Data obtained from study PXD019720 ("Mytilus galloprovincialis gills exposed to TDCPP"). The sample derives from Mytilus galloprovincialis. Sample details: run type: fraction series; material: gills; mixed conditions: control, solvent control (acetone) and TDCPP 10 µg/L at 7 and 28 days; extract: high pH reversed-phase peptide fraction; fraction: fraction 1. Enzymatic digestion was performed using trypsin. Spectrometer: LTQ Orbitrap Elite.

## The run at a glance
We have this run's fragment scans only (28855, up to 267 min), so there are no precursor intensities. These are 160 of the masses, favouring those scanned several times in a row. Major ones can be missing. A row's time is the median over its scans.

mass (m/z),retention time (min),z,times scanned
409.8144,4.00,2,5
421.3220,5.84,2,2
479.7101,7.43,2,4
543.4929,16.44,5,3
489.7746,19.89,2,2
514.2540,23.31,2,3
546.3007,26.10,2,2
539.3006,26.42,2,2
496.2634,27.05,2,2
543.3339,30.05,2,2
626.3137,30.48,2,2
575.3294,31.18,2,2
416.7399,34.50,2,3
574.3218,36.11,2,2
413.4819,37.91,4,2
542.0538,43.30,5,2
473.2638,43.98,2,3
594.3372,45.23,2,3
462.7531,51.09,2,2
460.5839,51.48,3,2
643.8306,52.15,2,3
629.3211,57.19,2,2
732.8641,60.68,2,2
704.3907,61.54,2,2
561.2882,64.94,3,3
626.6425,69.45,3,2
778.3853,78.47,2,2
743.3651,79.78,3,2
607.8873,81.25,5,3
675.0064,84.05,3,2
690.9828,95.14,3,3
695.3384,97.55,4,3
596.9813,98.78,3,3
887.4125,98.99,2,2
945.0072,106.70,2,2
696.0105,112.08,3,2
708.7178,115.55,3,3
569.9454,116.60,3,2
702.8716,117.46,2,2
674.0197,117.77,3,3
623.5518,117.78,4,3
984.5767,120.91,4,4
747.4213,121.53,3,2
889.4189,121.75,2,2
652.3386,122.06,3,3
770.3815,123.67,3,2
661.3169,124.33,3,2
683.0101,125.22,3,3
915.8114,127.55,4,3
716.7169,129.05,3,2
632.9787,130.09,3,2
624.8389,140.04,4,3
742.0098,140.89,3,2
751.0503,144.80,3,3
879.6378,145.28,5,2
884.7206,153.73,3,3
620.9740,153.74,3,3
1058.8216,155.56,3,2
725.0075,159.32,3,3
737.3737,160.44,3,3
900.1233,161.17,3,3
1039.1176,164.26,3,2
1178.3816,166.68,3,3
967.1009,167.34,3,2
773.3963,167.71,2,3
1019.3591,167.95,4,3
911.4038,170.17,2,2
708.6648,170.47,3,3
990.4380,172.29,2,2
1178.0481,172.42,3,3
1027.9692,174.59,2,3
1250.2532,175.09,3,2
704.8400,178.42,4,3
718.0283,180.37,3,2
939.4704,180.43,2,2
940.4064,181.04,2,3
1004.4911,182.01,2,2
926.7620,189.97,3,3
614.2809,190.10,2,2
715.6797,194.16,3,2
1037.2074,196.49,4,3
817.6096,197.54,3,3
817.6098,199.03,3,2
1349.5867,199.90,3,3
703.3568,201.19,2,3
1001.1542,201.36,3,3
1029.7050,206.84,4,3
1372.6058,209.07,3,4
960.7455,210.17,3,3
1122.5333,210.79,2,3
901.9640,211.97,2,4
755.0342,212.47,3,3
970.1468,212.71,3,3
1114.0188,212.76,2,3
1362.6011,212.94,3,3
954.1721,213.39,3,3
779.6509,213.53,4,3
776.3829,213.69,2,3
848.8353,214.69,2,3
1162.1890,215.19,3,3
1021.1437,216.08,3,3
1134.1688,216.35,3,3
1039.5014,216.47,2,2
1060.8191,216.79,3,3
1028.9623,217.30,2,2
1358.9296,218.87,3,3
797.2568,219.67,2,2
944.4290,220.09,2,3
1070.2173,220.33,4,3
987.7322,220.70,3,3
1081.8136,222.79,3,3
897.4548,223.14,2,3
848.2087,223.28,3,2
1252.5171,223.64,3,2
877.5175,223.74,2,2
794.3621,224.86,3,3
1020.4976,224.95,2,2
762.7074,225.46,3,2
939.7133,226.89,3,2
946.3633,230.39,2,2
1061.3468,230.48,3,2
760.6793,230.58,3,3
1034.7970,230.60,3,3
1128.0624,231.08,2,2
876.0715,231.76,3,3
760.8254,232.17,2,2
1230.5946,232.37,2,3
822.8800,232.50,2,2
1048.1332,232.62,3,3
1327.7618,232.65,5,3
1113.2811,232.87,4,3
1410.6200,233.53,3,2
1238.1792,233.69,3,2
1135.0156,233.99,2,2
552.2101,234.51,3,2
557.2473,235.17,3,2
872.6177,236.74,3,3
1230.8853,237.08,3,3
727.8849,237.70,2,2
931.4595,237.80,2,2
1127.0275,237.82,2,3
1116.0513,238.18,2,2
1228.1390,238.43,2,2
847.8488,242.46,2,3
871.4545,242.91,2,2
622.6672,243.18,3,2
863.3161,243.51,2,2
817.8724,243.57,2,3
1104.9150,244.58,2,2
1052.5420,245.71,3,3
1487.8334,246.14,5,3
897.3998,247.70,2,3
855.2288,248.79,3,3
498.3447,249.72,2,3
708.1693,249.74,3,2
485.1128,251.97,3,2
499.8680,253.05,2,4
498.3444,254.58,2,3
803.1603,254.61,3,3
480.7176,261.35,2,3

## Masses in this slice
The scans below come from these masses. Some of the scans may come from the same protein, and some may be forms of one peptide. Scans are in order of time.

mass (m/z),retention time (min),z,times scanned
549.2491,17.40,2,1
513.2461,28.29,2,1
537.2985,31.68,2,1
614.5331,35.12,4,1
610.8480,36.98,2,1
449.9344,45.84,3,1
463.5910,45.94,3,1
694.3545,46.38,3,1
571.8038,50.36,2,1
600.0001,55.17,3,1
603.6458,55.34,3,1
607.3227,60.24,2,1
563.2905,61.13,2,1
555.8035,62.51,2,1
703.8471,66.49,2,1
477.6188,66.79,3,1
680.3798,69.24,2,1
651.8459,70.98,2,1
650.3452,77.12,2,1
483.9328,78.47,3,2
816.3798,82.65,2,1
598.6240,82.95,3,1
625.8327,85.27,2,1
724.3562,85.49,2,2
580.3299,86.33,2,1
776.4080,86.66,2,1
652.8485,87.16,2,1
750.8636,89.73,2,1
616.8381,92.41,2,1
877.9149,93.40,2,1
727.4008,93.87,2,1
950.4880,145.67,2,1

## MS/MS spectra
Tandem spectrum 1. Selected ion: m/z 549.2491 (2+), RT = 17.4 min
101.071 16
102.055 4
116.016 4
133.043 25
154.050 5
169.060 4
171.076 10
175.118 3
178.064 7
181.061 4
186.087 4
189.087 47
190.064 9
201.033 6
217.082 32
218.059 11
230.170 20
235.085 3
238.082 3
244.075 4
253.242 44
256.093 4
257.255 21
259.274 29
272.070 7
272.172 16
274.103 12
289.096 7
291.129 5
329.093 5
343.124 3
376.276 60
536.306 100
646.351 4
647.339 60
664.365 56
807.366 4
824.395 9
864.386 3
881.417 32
What each peak is: y1 (376.276) | y2 (536.306) | y3 (664.365) | y4 (824.395) | y5 (881.417) | b2 (217.082) | b3 (274.103) | y3-H2O (646.351) | y3-NH3 (647.339) | y4-NH3 (807.366) | y5-NH3 (864.386) | b3-H2O (256.093) | a2 (189.087) | internal GC(cam)-CO (190.064) | internal GC(cam) (218.059) | internal C(cam)Q (289.096) | Imm-Q (101.071) | Imm-E (102.055) | Imm-C(cam) (133.043) | tag ion (230.170)
First choice: SEGC(cam)QC(cam)K(tmt)
Estimated probability: 99%
Other possibilities: none close

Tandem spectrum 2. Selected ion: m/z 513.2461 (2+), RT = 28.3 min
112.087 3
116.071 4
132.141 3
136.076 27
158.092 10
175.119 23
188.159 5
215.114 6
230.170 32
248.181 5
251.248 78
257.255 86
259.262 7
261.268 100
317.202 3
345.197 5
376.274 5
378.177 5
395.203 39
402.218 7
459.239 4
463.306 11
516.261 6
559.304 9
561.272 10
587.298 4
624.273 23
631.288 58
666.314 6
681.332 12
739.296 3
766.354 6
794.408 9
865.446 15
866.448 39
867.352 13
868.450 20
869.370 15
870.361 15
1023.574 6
What each peak is: y1 (175.119) | y3 (395.203) | y6 (624.273) | y7 (739.296) | b2 (402.218) | b3 (459.239) | b4 (516.261) | b5 (631.288) | y1-NH3 (158.092) | y2-NH3 (215.114) | y3-NH3 (378.177) | Imm-R-NH3 (112.087) | Imm-Y (136.076) | tag ion (230.170)
First choice: (tmt)-GDGGDYGR
Estimated probability: 99%
Other possibilities: none close

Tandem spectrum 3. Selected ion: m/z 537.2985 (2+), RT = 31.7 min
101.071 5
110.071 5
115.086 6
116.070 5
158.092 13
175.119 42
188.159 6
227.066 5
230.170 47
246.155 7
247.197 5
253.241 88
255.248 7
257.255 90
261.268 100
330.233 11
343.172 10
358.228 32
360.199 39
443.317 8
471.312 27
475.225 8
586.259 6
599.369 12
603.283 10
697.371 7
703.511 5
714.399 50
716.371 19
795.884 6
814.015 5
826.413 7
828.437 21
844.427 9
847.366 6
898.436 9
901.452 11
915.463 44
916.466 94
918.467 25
What each peak is: y1 (175.119) | y2 (246.155) | y3 (360.199) | y4 (475.225) | y5 (603.283) | y6 (716.371) | b1 (358.228) | b2 (471.312) | b3 (599.369) | b4 (714.399) | b5 (828.437) | y1-NH3 (158.092) | y3-NH3 (343.172) | y5-NH3 (586.259) | b4-NH3 (697.371) | a1 (330.233) | a2 (443.317) | Imm-Q (101.071) | tag ion (230.170)
First choice: (tmt)-QLQDNAR
Estimated probability: 99%
Other possibilities: none close

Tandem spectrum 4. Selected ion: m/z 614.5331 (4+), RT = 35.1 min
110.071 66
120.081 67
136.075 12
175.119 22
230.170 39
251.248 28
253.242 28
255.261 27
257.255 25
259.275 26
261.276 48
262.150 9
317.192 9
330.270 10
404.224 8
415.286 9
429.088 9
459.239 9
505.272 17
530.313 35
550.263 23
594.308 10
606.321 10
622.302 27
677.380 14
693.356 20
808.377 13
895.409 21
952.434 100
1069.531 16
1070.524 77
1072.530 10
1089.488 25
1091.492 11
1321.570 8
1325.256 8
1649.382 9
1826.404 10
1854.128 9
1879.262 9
What each peak is: y1 (175.119) | y3 (317.192) | y4 (404.224) | y5 (505.272) | y6 (606.321) | y7 (693.356) | y8 (808.377) | y9 (895.409) | y10 (952.434) | y11 (1089.488) | b4 (677.380) | internal GK(tmt) (415.286) | internal GK(tmt)D (530.313) | Imm-H (110.071) | Imm-F (120.081) | tag ion (230.170)
First choice: FGK(tmt)DNTENAC(cam)HGSDSTTSAAR
Estimated probability: 99%
Other possibilities: none close

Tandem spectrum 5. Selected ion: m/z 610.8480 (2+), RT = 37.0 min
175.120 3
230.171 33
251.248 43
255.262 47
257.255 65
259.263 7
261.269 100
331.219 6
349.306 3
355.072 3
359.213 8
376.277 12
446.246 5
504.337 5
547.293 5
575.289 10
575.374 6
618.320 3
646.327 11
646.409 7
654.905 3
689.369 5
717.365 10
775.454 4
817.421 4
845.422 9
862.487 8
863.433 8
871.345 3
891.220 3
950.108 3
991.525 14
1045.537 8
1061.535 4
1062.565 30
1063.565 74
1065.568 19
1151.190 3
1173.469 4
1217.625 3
What each peak is: y1 (376.277) | y2 (504.337) | y3 (575.374) | y4 (646.409) | y5 (775.454) | y6 (862.487) | b1 (359.213) | b2 (446.246) | b3 (575.289) | b4 (646.327) | b5 (717.365) | b6 (845.422) | a1 (331.219) | a3 (547.293) | a5 (689.369) | tag ion (230.171)
First choice: (tmt)-ESEAAQK(tmt)
Estimated probability: 99%
Other possibilities: none close

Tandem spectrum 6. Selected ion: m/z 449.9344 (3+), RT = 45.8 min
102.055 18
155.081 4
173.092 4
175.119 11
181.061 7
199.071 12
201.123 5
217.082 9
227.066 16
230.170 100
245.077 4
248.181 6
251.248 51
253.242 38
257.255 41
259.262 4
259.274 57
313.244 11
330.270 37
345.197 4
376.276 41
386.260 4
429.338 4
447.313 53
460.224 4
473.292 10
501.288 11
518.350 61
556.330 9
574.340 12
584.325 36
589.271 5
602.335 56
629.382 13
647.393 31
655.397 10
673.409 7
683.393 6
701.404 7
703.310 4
What each peak is: y1 (376.276) | y2 (447.313) | y3 (518.350) | y4 (647.393) | b2 (245.077) | b3 (602.335) | b4 (701.404) | y4-H2O (629.382) | b2-H2O (227.066) | b3-H2O (584.325) | b4-H2O (683.393) | a1 (102.055) | a2 (217.082) | a3 (574.340) | a4 (673.409) | internal DK(tmt) (473.292) | tag ion (230.170)
First choice: EDK(tmt)VEAAK(tmt)
Estimated probability: 99%
Other possibilities: none close

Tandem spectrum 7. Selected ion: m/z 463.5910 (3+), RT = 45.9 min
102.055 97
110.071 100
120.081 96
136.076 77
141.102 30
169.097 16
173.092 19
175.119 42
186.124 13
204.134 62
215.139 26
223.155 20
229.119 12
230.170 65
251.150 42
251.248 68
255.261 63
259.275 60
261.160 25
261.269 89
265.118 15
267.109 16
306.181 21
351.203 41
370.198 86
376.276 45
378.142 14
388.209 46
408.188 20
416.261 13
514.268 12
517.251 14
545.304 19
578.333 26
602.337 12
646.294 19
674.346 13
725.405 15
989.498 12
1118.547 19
What each peak is: y1 (175.119) | y3 (416.261) | y4 (545.304) | y5 (674.346) | a2 (215.139) | Imm-E (102.055) | tag ion (230.170)
First choice: LEDK(tmt)EELQR
Estimated probability: 80%
Other possibilities: none close

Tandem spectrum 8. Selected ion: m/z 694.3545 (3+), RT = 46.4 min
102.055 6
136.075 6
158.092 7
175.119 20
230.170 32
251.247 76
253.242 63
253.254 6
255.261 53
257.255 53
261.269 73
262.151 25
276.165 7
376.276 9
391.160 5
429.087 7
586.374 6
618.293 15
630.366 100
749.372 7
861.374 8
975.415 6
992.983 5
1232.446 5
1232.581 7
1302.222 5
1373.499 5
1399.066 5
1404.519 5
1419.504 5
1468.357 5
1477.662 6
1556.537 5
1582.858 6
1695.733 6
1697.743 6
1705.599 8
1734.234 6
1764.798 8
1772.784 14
What each peak is: y1 (175.119) | y2 (262.151) | y7 (749.372) | b4 (618.293) | b6 (861.374) | b7 (975.415) | y1-NH3 (158.092) | Imm-E (102.055) | tag ion (230.170)
First choice: (tmt)-SEGDNENK(tmt)TSVAESR
Estimated probability: 90%
Other possibilities: none close

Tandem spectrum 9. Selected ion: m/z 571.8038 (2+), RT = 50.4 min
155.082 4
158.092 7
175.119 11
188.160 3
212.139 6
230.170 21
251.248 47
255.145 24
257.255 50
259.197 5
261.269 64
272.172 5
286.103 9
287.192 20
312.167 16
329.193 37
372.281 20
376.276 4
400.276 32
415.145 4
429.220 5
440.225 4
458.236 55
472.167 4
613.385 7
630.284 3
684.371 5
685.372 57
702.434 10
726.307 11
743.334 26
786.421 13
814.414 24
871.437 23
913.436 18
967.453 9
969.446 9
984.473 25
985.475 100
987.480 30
What each peak is: y1 (175.119) | y2 (272.172) | y3 (329.193) | y4 (458.236) | y6 (630.284) | y7 (743.334) | b1 (287.192) | b2 (400.276) | b5 (685.372) | b6 (814.414) | b7 (871.437) | y1-NH3 (158.092) | y2-NH3 (255.145) | y3-NH3 (312.167) | y4-H2O (440.225) | y7-NH3 (726.307) | a1 (259.197) | a2 (372.281) | a6 (786.421) | internal GP (155.082) | internal P(ox)GD (286.103) | internal P(ox)GDE (415.145) | internal P(ox)GDEG (472.167) | tag ion (230.170)
First choice: (tmt)-GLP(ox)GDEGPR
Estimated probability: 90%
Other possibilities: none close

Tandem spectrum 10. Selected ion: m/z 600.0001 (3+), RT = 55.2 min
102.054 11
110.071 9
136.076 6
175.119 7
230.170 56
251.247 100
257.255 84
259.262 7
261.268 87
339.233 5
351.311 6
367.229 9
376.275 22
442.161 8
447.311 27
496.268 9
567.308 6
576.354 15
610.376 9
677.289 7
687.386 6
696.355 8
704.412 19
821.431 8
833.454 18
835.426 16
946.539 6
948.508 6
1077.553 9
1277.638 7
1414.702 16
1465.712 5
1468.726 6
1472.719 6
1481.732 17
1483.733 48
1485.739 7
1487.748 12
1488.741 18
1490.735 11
What each peak is: y1 (376.275) | y2 (447.311) | y3 (576.354) | y4 (704.412) | y5 (833.454) | y6 (946.539) | b1 (367.229) | b2 (496.268) | b3 (567.308) | b4 (696.355) | y4-NH3 (687.386) | b5-NH3 (835.426) | b6-NH3 (948.508) | b7-NH3 (1077.553) | a1 (339.233) | Imm-E (102.054) | Imm-H (110.071) | tag ion (230.170)
First choice: (tmt)-HEAERLEQEAK(tmt)
Estimated probability: 99%
Other possibilities: none close

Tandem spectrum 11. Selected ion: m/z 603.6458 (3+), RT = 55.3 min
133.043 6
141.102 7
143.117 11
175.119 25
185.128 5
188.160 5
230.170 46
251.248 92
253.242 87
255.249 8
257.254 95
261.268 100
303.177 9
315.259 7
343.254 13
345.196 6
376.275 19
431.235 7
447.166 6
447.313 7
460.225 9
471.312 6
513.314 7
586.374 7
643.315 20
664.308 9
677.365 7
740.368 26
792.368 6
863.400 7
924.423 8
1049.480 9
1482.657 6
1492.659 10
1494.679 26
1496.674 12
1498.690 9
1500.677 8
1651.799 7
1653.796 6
What each peak is: y1 (175.119) | y5 (664.308) | y6 (792.368) | y7 (863.400) | b1 (345.196) | b2 (460.225) | y3-NH3 (447.166) | Imm-C(cam) (133.043) | tag ion (230.170)
First choice: (tmt)-DDK(tmt)EAQSIC(cam)ER
Estimated probability: 90%
Other possibilities: none close

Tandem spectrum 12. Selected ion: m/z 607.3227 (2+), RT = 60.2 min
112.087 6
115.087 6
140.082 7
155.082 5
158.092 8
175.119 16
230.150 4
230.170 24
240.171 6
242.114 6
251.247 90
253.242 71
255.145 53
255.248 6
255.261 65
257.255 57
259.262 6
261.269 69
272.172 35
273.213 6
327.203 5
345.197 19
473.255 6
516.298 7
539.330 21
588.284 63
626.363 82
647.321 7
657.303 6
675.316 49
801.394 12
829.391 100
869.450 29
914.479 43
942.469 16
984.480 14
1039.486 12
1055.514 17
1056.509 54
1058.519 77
What each peak is: y1 (175.119) | y2 (272.172) | y5 (539.330) | y6 (626.363) | y8 (869.450) | b1 (345.197) | b2 (473.255) | b3 (588.284) | b4 (675.316) | b6 (829.391) | b7 (942.469) | y1-NH3 (158.092) | y2-NH3 (255.145) | b4-H2O (657.303) | a4 (647.321) | a6 (801.394) | a7 (914.479) | internal PG (155.082) | internal SPG (242.114) | Imm-R-NH3 (112.087) | tag ion (230.170)
First choice: (tmt)-DQDSPGIPR
Estimated probability: 99%
Other possibilities: none close

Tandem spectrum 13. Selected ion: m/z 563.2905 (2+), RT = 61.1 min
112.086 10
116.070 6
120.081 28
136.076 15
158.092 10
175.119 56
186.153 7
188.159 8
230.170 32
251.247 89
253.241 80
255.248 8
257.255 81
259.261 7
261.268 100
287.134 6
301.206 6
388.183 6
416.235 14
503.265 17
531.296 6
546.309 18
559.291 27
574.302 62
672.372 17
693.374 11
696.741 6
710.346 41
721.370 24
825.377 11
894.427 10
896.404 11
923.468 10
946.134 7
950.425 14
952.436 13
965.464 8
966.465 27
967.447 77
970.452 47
What each peak is: y1 (175.119) | y6 (710.346) | y7 (825.377) | b1 (301.206) | b2 (416.235) | b3 (503.265) | b4 (574.302) | b5 (721.370) | y1-NH3 (158.092) | y2-NH3 (287.134) | y3-NH3 (388.183) | a4 (546.309) | a5 (693.374) | Imm-R-NH3 (112.086) | Imm-F (120.081) | tag ion (230.170)
First choice: (tmt)-ADSAFTER
Estimated probability: 99%
Other possibilities: none close

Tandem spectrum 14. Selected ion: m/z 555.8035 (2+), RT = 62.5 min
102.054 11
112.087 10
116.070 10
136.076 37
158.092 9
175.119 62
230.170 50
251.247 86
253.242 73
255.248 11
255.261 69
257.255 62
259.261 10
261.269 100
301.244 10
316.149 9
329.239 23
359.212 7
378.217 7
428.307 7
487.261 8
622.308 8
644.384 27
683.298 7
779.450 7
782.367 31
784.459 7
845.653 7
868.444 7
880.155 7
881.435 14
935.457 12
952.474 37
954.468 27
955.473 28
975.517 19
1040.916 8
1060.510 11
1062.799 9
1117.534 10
What each peak is: y1 (175.119) | y5 (683.298) | y6 (782.367) | b1 (329.239) | b2 (428.307) | b4 (644.384) | y1-NH3 (158.092) | a1 (301.244) | internal VES (316.149) | Imm-E (102.054) | Imm-R-NH3 (112.087) | Imm-Y (136.076) | tag ion (230.170)
First choice: (tmt)-VVESYER
Estimated probability: 45%
Other possibilities: none close

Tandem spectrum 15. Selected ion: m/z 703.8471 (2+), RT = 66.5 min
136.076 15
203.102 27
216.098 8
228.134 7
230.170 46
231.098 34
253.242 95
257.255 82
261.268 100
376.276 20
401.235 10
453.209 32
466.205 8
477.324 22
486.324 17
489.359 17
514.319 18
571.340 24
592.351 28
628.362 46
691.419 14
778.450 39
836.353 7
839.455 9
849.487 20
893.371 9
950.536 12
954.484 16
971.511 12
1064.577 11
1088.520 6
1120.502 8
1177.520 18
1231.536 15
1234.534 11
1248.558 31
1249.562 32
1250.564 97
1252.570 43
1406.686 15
What each peak is: y3 (453.209) | y7 (836.353) | y8 (893.371) | y11 (1120.502) | b3 (401.235) | b4 (514.319) | b5 (571.340) | b6 (628.362) | b8 (839.455) | b9 (954.484) | a4 (486.324) | p (1406.686) | Imm-Y (136.076) | tag ion (230.170)
First choice: (tmt)-GGGLGGPNDRYD
Estimated probability: 99%
Other possibilities: none close

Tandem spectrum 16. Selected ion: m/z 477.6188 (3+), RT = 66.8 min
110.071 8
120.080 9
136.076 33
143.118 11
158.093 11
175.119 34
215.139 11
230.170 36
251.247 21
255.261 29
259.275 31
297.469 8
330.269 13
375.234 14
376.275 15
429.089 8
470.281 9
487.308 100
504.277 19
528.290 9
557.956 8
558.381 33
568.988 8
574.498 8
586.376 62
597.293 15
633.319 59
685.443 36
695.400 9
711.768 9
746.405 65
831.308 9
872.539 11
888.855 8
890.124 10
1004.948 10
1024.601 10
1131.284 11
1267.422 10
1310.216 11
What each peak is: y1 (175.119) | y3 (375.234) | y4 (504.277) | y5 (633.319) | y6 (746.405) | b2 (487.308) | b3 (586.376) | b4 (685.443) | y1-NH3 (158.093) | y9-H2O++ (528.290) | b2-NH3 (470.281) | a1 (330.269) | a3 (558.381) | tag ion (230.170)
First choice: K(tmt)EVVIEETVR
Estimated probability: 98%
Other possibilities: none close

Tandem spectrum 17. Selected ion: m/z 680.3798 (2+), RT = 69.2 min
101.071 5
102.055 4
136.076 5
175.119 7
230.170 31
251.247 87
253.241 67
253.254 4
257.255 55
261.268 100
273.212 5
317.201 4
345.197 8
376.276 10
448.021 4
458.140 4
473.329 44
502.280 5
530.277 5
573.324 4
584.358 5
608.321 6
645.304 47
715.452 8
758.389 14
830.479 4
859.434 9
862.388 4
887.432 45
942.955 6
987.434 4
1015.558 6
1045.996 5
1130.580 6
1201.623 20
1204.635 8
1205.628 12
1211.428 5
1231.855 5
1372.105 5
What each peak is: y1 (376.276) | y2 (473.329) | y4 (715.452) | y5 (830.479) | y7 (1015.558) | b1 (345.197) | b3 (530.277) | b4 (645.304) | b5 (758.389) | b6 (887.432) | y3-H2O (584.358) | a1 (317.201) | a3 (502.280) | a6 (859.434) | Imm-Q (101.071) | Imm-E (102.055) | tag ion (230.170)
First choice: (tmt)-DGQDIEPK(tmt)
Estimated probability: 99%
Other possibilities: none close

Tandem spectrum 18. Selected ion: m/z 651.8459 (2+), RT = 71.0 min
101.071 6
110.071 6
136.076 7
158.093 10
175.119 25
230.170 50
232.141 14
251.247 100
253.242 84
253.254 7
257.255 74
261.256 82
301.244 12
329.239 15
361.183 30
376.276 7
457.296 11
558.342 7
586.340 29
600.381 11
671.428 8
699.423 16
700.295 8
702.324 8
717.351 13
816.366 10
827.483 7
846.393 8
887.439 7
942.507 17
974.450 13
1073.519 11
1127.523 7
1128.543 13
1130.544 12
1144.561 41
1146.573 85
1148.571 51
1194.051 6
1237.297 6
What each peak is: y1 (175.119) | y2 (232.141) | y3 (361.183) | y6 (717.351) | y7 (846.393) | y8 (974.450) | b1 (329.239) | b2 (457.296) | b3 (586.340) | b4 (699.423) | b5 (827.483) | b6 (942.507) | y1-NH3 (158.093) | a1 (301.244) | a3 (558.342) | a4 (671.428) | Imm-Q (101.071) | tag ion (230.170)
First choice: (tmt)-VQELQDEGR
Estimated probability: 99%
Other possibilities: none close

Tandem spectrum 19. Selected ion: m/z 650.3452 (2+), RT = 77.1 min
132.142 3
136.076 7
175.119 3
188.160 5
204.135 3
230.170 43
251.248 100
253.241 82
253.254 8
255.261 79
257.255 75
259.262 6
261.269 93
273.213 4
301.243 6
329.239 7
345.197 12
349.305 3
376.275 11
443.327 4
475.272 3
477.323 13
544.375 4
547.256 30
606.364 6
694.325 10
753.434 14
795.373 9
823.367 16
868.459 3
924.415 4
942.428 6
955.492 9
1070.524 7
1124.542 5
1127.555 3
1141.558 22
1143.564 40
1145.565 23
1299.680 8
What each peak is: y1 (376.275) | y2 (477.323) | y3 (606.364) | y4 (753.434) | y5 (868.459) | y6 (955.492) | b1 (345.197) | b3 (547.256) | b4 (694.325) | b5 (823.367) | b6 (924.415) | a5 (795.373) | p (1299.680) | tag ion (230.170)
First choice: (tmt)-DSDFETK(tmt)
Estimated probability: 99%
Other possibilities: none close

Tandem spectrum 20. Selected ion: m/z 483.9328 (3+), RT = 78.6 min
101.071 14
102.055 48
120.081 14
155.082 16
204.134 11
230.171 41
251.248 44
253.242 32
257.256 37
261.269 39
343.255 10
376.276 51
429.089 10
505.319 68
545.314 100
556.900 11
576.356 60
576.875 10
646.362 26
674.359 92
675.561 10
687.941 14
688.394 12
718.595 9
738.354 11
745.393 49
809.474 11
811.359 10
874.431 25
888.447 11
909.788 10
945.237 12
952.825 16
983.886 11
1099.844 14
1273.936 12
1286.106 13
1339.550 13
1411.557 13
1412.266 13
What each peak is: y1 (376.276) | y2 (505.319) | y3 (576.356) | b1 (343.255) | b3 (545.314) | b4 (674.359) | b5 (745.393) | b6 (874.431) | y6-NH3 (888.447) | a4 (646.362) | Imm-E (102.055) | tag ion (230.171)
First choice: (tmt)-ISDEAEAEK(tmt)
Estimated probability: 99%
Other possibilities: none close

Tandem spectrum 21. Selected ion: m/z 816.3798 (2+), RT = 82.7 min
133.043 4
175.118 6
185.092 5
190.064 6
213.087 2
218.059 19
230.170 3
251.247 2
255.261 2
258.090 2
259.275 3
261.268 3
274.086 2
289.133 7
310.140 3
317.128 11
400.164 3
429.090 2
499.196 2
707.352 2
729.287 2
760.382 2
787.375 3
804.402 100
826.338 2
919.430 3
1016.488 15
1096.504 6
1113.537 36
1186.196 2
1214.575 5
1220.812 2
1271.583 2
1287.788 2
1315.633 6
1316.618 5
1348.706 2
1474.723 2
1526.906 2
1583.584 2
What each peak is: y1 (175.118) | y6 (707.352) | y7 (804.402) | y8 (919.430) | y9 (1016.488) | y10 (1113.537) | y11 (1214.575) | y12 (1315.633) | b2 (218.059) | b3 (317.128) | y7-NH3 (787.375) | y10-NH3 (1096.504) | b4-H2O (400.164) | a1 (133.043) | a2 (190.064) | a3 (289.133) | internal PD-CO (185.092) | internal PD (213.087) | internal PC(cam) (258.090) | internal PPD (310.140)
First choice: C(cam)GVTTPPDPC(cam)TSALR
Estimated probability: 99%
Other possibilities: none close

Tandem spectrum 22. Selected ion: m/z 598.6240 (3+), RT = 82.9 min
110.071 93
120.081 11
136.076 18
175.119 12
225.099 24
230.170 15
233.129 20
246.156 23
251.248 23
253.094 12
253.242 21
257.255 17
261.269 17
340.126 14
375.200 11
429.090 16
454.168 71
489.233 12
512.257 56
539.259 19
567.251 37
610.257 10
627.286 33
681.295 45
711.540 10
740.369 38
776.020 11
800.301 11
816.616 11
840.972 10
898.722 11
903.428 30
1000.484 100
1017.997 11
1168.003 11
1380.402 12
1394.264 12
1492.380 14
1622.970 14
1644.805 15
What each peak is: y1 (175.119) | y2 (246.156) | y3 (375.200) | y4 (512.257) | y5 (627.286) | y6 (740.369) | y7 (903.428) | y8 (1000.484) | b2 (225.099) | b3 (340.126) | b4 (454.168) | b5 (567.251) | b6 (681.295) | y5-NH3 (610.257) | a5 (539.259) | internal DH (253.094) | internal PYLD (489.233) | Imm-H (110.071) | Imm-Y (136.076)
First choice: HSDNINLPYLDHEAR
Estimated probability: 99%
Other possibilities: none close

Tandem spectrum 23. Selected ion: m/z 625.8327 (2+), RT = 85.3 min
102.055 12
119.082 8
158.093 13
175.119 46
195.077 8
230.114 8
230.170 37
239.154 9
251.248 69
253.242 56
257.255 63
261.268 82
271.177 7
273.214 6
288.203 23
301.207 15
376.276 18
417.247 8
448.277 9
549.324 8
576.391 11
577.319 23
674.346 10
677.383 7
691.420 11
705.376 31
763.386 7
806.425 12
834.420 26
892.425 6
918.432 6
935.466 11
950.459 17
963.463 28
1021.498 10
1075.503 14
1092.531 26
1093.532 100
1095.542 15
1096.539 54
What each peak is: y1 (175.119) | y2 (288.203) | y3 (417.247) | y5 (674.346) | y7 (950.459) | b1 (301.207) | b2 (448.277) | b3 (577.319) | b4 (705.376) | b5 (834.420) | b6 (963.463) | y1-NH3 (158.093) | y2-NH3 (271.177) | a1 (273.214) | a3 (549.324) | a4 (677.383) | a5 (806.425) | a6 (935.466) | Imm-E (102.055) | tag ion (230.170)
First choice: (tmt)-AFEQEELR
Estimated probability: 99%
Other possibilities: none close

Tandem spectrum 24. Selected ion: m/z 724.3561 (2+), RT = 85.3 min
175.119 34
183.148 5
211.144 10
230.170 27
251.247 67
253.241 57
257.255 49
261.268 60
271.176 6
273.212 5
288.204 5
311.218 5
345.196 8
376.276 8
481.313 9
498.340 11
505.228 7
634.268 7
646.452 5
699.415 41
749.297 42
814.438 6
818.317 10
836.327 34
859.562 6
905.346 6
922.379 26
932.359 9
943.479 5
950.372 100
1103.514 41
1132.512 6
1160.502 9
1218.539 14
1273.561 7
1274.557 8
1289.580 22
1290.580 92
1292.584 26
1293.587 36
What each peak is: y1 (175.119) | y2 (288.204) | y4 (498.340) | y6 (699.415) | y7 (814.438) | y8 (943.479) | y9 (1103.514) | b1 (345.196) | b2 (505.228) | b3 (634.268) | b4 (749.297) | b5 (836.327) | b6 (950.372) | b8 (1160.502) | y2-NH3 (271.176) | y4-NH3 (481.313) | b5-H2O (818.317) | b6-H2O (932.359) | a6 (922.379) | a8 (1132.512) | internal PL-CO (183.148) | internal PL (211.144) | tag ion (230.170)
First choice: (tmt)-DC(cam)EDSNPLIR
Estimated probability: 99%
Other possibilities: none close

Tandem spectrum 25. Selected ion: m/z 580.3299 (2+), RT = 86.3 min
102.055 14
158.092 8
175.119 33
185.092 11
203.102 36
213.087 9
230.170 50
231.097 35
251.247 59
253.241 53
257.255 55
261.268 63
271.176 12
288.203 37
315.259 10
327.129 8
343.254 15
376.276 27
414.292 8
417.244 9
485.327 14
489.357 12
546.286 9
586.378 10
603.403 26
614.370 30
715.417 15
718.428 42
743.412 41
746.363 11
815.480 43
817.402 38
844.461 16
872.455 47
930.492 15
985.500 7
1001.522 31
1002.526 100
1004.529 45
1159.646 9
What each peak is: y1 (175.119) | y2 (288.203) | y3 (417.244) | y4 (546.286) | y6 (746.363) | y7 (817.402) | b1 (343.254) | b2 (414.292) | b3 (485.327) | b4 (614.370) | b5 (743.412) | b6 (872.455) | y1-NH3 (158.092) | y2-NH3 (271.176) | a1 (315.259) | a4 (586.378) | a5 (715.417) | a6 (844.461) | p (1159.646) | Imm-E (102.055) | tag ion (230.170)
First choice: (tmt)-LAAEEELR
Estimated probability: 98%
Other possibilities: none close

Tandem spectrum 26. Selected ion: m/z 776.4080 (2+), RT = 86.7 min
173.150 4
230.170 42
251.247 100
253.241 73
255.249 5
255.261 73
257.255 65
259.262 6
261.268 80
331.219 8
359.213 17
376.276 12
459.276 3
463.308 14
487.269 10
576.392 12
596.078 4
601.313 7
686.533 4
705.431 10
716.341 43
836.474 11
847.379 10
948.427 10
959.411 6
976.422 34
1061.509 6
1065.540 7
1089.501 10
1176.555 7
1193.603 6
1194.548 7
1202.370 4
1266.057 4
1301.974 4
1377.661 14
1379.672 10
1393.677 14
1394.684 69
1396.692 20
What each peak is: y1 (376.276) | y2 (463.308) | y3 (576.392) | y4 (705.431) | y5 (836.474) | y7 (1065.540) | y8 (1193.603) | b1 (359.213) | b2 (487.269) | b3 (601.313) | b4 (716.341) | b5 (847.379) | b6 (976.422) | b7 (1089.501) | a1 (331.219) | a2 (459.276) | a6 (948.427) | a7 (1061.509) | tag ion (230.170)
First choice: (tmt)-EQNDMELSK(tmt)
Estimated probability: 99%
Other possibilities: none close

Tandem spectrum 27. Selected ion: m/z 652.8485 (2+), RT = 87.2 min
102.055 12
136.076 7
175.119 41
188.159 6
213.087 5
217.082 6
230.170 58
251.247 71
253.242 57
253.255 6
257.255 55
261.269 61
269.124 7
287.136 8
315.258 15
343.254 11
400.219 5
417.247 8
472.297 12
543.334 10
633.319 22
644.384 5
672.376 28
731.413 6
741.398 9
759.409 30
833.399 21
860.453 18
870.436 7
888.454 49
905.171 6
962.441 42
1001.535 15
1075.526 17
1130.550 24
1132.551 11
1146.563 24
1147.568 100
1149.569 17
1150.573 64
What each peak is: y1 (175.119) | y3 (417.247) | y5 (633.319) | y7 (833.399) | y8 (962.441) | b1 (343.254) | b2 (472.297) | b3 (543.334) | b4 (672.376) | b5 (759.409) | b6 (888.454) | b7 (1001.535) | y2-NH3 (287.136) | y3-NH3 (400.219) | b5-H2O (741.398) | b6-H2O (870.436) | a1 (315.258) | a4 (644.384) | a5 (731.413) | a6 (860.453) | Imm-E (102.055) | tag ion (230.170)
First choice: (tmt)-IEAESELER
Estimated probability: 99%
Other possibilities: none close

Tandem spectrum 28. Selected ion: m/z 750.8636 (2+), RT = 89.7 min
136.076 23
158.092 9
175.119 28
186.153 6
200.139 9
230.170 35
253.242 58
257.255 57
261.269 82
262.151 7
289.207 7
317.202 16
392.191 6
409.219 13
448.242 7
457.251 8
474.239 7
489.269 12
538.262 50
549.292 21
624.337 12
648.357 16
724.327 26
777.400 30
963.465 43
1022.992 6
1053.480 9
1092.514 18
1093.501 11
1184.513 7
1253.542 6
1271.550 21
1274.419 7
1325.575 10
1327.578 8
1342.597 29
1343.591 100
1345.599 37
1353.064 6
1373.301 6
What each peak is: y1 (175.119) | y3 (409.219) | y4 (538.262) | y6 (724.327) | y9 (1053.480) | y10 (1184.513) | b1 (317.202) | b2 (448.242) | b3 (549.292) | b4 (648.357) | b5 (777.400) | b7 (963.465) | b8 (1092.514) | y1-NH3 (158.092) | y3-NH3 (392.191) | a1 (289.207) | Imm-Y (136.076) | tag ion (230.170)
First choice: (tmt)-SMTVEADEYAR
Estimated probability: 99%
Other possibilities: none close

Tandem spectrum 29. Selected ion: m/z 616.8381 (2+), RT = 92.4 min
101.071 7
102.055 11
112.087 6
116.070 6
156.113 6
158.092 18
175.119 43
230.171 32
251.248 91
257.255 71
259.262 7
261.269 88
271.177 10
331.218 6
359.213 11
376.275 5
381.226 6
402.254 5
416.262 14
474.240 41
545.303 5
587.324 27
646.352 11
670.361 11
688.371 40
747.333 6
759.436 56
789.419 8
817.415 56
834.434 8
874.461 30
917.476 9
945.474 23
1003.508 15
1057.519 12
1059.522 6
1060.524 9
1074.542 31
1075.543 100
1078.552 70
What each peak is: y1 (175.119) | y3 (416.262) | y4 (545.303) | y5 (646.352) | y6 (759.436) | y7 (874.461) | b1 (359.213) | b2 (474.240) | b3 (587.324) | b4 (688.371) | b5 (817.415) | b6 (945.474) | y1-NH3 (158.092) | y2-NH3 (271.177) | b4-H2O (670.361) | a1 (331.218) | a5 (789.419) | a6 (917.476) | Imm-Q (101.071) | Imm-E (102.055) | Imm-R-NH3 (112.087) | tag ion (230.171)
First choice: (tmt)-EDLTEQLR
Estimated probability: 99%
Other possibilities: none close

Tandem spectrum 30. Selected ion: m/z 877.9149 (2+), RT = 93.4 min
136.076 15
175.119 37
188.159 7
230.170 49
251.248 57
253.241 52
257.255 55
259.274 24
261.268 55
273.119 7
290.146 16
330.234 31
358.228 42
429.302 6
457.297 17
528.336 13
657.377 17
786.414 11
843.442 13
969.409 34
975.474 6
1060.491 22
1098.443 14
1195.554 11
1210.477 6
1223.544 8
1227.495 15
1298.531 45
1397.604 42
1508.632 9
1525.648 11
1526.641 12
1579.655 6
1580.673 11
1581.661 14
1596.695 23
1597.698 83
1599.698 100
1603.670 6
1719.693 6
What each peak is: y1 (175.119) | y2 (290.146) | y8 (969.409) | y9 (1098.443) | y10 (1227.495) | y11 (1298.531) | y12 (1397.604) | b1 (358.228) | b2 (457.297) | b3 (528.336) | b4 (657.377) | b5 (786.414) | b6 (843.442) | b8 (1060.491) | b9 (1223.544) | y2-NH3 (273.119) | y10-NH3 (1210.477) | a1 (330.234) | a2 (429.302) | a9 (1195.554) | Imm-Y (136.076) | tag ion (230.170)
First choice: (tmt)-QVAEEGC(cam)GYLEDR
Estimated probability: 99%
Other possibilities: none close

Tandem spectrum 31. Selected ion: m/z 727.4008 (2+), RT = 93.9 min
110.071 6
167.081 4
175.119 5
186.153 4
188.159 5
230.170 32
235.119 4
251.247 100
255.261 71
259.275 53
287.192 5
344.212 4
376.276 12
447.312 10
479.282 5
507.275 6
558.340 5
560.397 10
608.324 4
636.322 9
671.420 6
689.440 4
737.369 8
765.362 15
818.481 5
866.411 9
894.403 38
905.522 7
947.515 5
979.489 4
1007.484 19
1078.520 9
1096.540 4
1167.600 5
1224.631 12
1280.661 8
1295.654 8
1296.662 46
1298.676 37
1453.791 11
What each peak is: y1 (376.276) | y2 (447.312) | y3 (560.397) | y4 (689.440) | y5 (818.481) | y6 (947.515) | y8 (1167.600) | b1 (287.192) | b2 (344.212) | b3 (507.275) | b4 (636.322) | b5 (765.362) | b6 (894.403) | b7 (1007.484) | b8 (1078.520) | y4-H2O (671.420) | a3 (479.282) | a4 (608.324) | a5 (737.369) | a6 (866.411) | a7 (979.489) | p (1453.791) | tag ion (230.170)
First choice: (tmt)-GGYEEELAK(tmt)
Estimated probability: 99%
Other possibilities: none close

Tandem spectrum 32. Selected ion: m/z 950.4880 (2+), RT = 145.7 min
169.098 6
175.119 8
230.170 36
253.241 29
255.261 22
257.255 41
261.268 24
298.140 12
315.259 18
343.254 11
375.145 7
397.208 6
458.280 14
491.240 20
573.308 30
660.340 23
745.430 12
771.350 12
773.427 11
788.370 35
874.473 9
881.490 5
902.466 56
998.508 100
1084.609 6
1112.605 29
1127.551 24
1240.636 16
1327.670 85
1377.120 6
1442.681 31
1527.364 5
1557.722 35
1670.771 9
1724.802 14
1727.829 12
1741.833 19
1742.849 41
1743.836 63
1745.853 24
What each peak is: y1 (175.119) | y4 (491.240) | y7 (788.370) | y9 (998.508) | y10 (1127.551) | y11 (1240.636) | y12 (1327.670) | y13 (1442.681) | y14 (1557.722) | b1 (343.254) | b2 (458.280) | b3 (573.308) | b4 (660.340) | b5 (773.427) | b6 (902.466) | b8 (1112.605) | y3-NH3 (375.145) | y7-NH3 (771.350) | a1 (315.259) | a5 (745.430) | a6 (874.473) | a8 (1084.609) | internal PA (169.098) | internal PAE (298.140) | internal PAEV (397.208) | tag ion (230.170)
First choice: (tmt)-IDDSLEPLPAEVC(cam)GR
Estimated probability: 99%
Other possibilities: none close

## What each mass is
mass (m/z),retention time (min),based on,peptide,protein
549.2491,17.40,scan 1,SEGC(cam)QC(cam)K(tmt),Uncharacterized protein (A0A8B6CIF8)
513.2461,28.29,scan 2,(tmt)-GDGGDYGR,"Collagen, type IV, alpha (A0A8B6CMT7)"
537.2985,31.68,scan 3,(tmt)-QLQDNAR,IF rod domain-containing protein (A0A8B6FYZ0)
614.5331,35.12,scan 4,FGK(tmt)DNTENAC(cam)HGSDSTTSAAR,Nucleoside-diphosphate kinase (A0A8B6C6M3)
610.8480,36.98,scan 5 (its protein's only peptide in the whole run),(tmt)-ESEAAQK(tmt),ShKT domain-containing protein (A0A8B6BK78) (rests on one peptide)
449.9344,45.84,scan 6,EDK(tmt)VEAAK(tmt),a variant or close relative of Major vault protein (A0A8B6C847)
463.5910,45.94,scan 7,LEDK(tmt)EELQR (uncertain),"IF rod domain-containing protein (A0A8B6FYZ0), if the peptide is right"
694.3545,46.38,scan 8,(tmt)-SEGDNENK(tmt)TSVAESR,"Dynein heavy chain, axonemal (A0A8B6GIW3)"
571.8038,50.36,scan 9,(tmt)-GLP(ox)GDEGPR,"Collagen, type IV, alpha (A0A8B6CMT7)"
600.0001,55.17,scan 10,(tmt)-HEAERLEQEAK(tmt),Major vault protein (A0A8B6C847)
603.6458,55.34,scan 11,(tmt)-DDK(tmt)EAQSIC(cam)ER,AP-1 complex subunit beta-1 (A0A8B6DB68)
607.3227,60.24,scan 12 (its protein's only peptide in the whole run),(tmt)-DQDSPGIPR,Uncharacterized protein (A0A8B6FB62) (rests on one peptide)
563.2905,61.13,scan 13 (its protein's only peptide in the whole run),(tmt)-ADSAFTER,non-specific serine/threonine protein kinase (A0A8B6HD03) (rests on one peptide)
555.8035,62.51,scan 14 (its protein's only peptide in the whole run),(tmt)-VVESYER (only a guess),"lysophospholipase (A0A8B6H9N0), if the peptide is right (rests on one peptide)"
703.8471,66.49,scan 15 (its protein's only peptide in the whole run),(tmt)-GGGLGGPNDRYD,Uncharacterized protein (A0A8B6DE94) (rests on one peptide)
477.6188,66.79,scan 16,K(tmt)EVVIEETVR,Major vault protein (A0A8B6C847)
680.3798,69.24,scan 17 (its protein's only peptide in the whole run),(tmt)-DGQDIEPK(tmt),YTH domain-containing protein 1 (A0A8B6BS58) (rests on one peptide)
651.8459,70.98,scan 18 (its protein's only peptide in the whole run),(tmt)-VQELQDEGR,DDRGK domain-containing protein 1 (A0A8B6H208) (rests on one peptide)
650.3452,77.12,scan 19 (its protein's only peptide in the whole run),(tmt)-DSDFETK(tmt),ADP-ribosylation factor GTPase-activating protein 2/3 (A0A8B6GV74) (rests on one peptide)
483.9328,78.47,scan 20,(tmt)-ISDEAEAEK(tmt),Major vault protein (A0A8B6C847)
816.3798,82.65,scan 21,C(cam)GVTTPPDPC(cam)TSALR,Uncharacterized protein (A0A8B6CIF8)
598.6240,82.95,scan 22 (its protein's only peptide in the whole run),HSDNINLPYLDHEAR,Ciliary microtubule inner protein 2C (A0A8B6CXZ8) (rests on one peptide)
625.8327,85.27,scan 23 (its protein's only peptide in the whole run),(tmt)-AFEQEELR,Poly [ADP-ribose] polymerase (A0A8B6D7V5) (rests on one peptide)
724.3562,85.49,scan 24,(tmt)-DC(cam)EDSNPLIR,AP-1 complex subunit beta-1 (A0A8B6DB68)
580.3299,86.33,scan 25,(tmt)-LAAEEELR,IF rod domain-containing protein (A0A8B6FYZ0)
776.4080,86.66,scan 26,(tmt)-EQNDMELSK(tmt),Major vault protein (A0A8B6C847)
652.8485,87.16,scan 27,(tmt)-IEAESELER,Major vault protein (A0A8B6C847)
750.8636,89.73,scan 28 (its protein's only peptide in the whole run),(tmt)-SMTVEADEYAR,Fibroblast growth factor receptor 3 (A0A8B6D889) (rests on one peptide)
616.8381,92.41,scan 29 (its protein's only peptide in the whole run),(tmt)-EDLTEQLR,TIR domain-containing protein (A0A8B6DNE6) (rests on one peptide)
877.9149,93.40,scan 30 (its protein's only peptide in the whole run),(tmt)-QVAEEGC(cam)GYLEDR,Glutamine synthetase (A0A8B6F225) (rests on one peptide)
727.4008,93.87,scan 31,(tmt)-GGYEEELAK(tmt),Beta-hexosaminidase (A0A8B6FAD1)
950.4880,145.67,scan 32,(tmt)-IDDSLEPLPAEVC(cam)GR,UDP-N-acetylglucosamine diphosphorylase (A0A8B6DNN5)

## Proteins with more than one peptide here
- Scans 1 and 21: 2 peptides of Uncharacterized protein (MGAL_10B067132, A0A8B6CIF8). These scans cover residues 282-296 and 414-420 of its 675 residues.
- Scans 2 and 9: 2 peptides of Collagen, type IV, alpha (MGAL_10B012425, A0A8B6CMT7). These scans cover residues 481-488 and 1443-1451 of its 1734 residues.
- Scans 3 and 25: 2 peptides of IF rod domain-containing protein (MGAL_10B045472, A0A8B6FYZ0). These scans cover residues 163-169 and 326-333 of its 519 residues. Scan 7 may belong here too.
- Scans 6, 10, 16, 20, 26 and 27: 6 peptides of Major vault protein (MGAL_10B062589, A0A8B6C847) or of its close relatives.
- Scans 11 and 24: 2 peptides of AP-1 complex subunit beta-1 (MGAL_10B027472, A0A8B6DB68). These scans cover residues 94-103 and 234-244 of its 685 residues.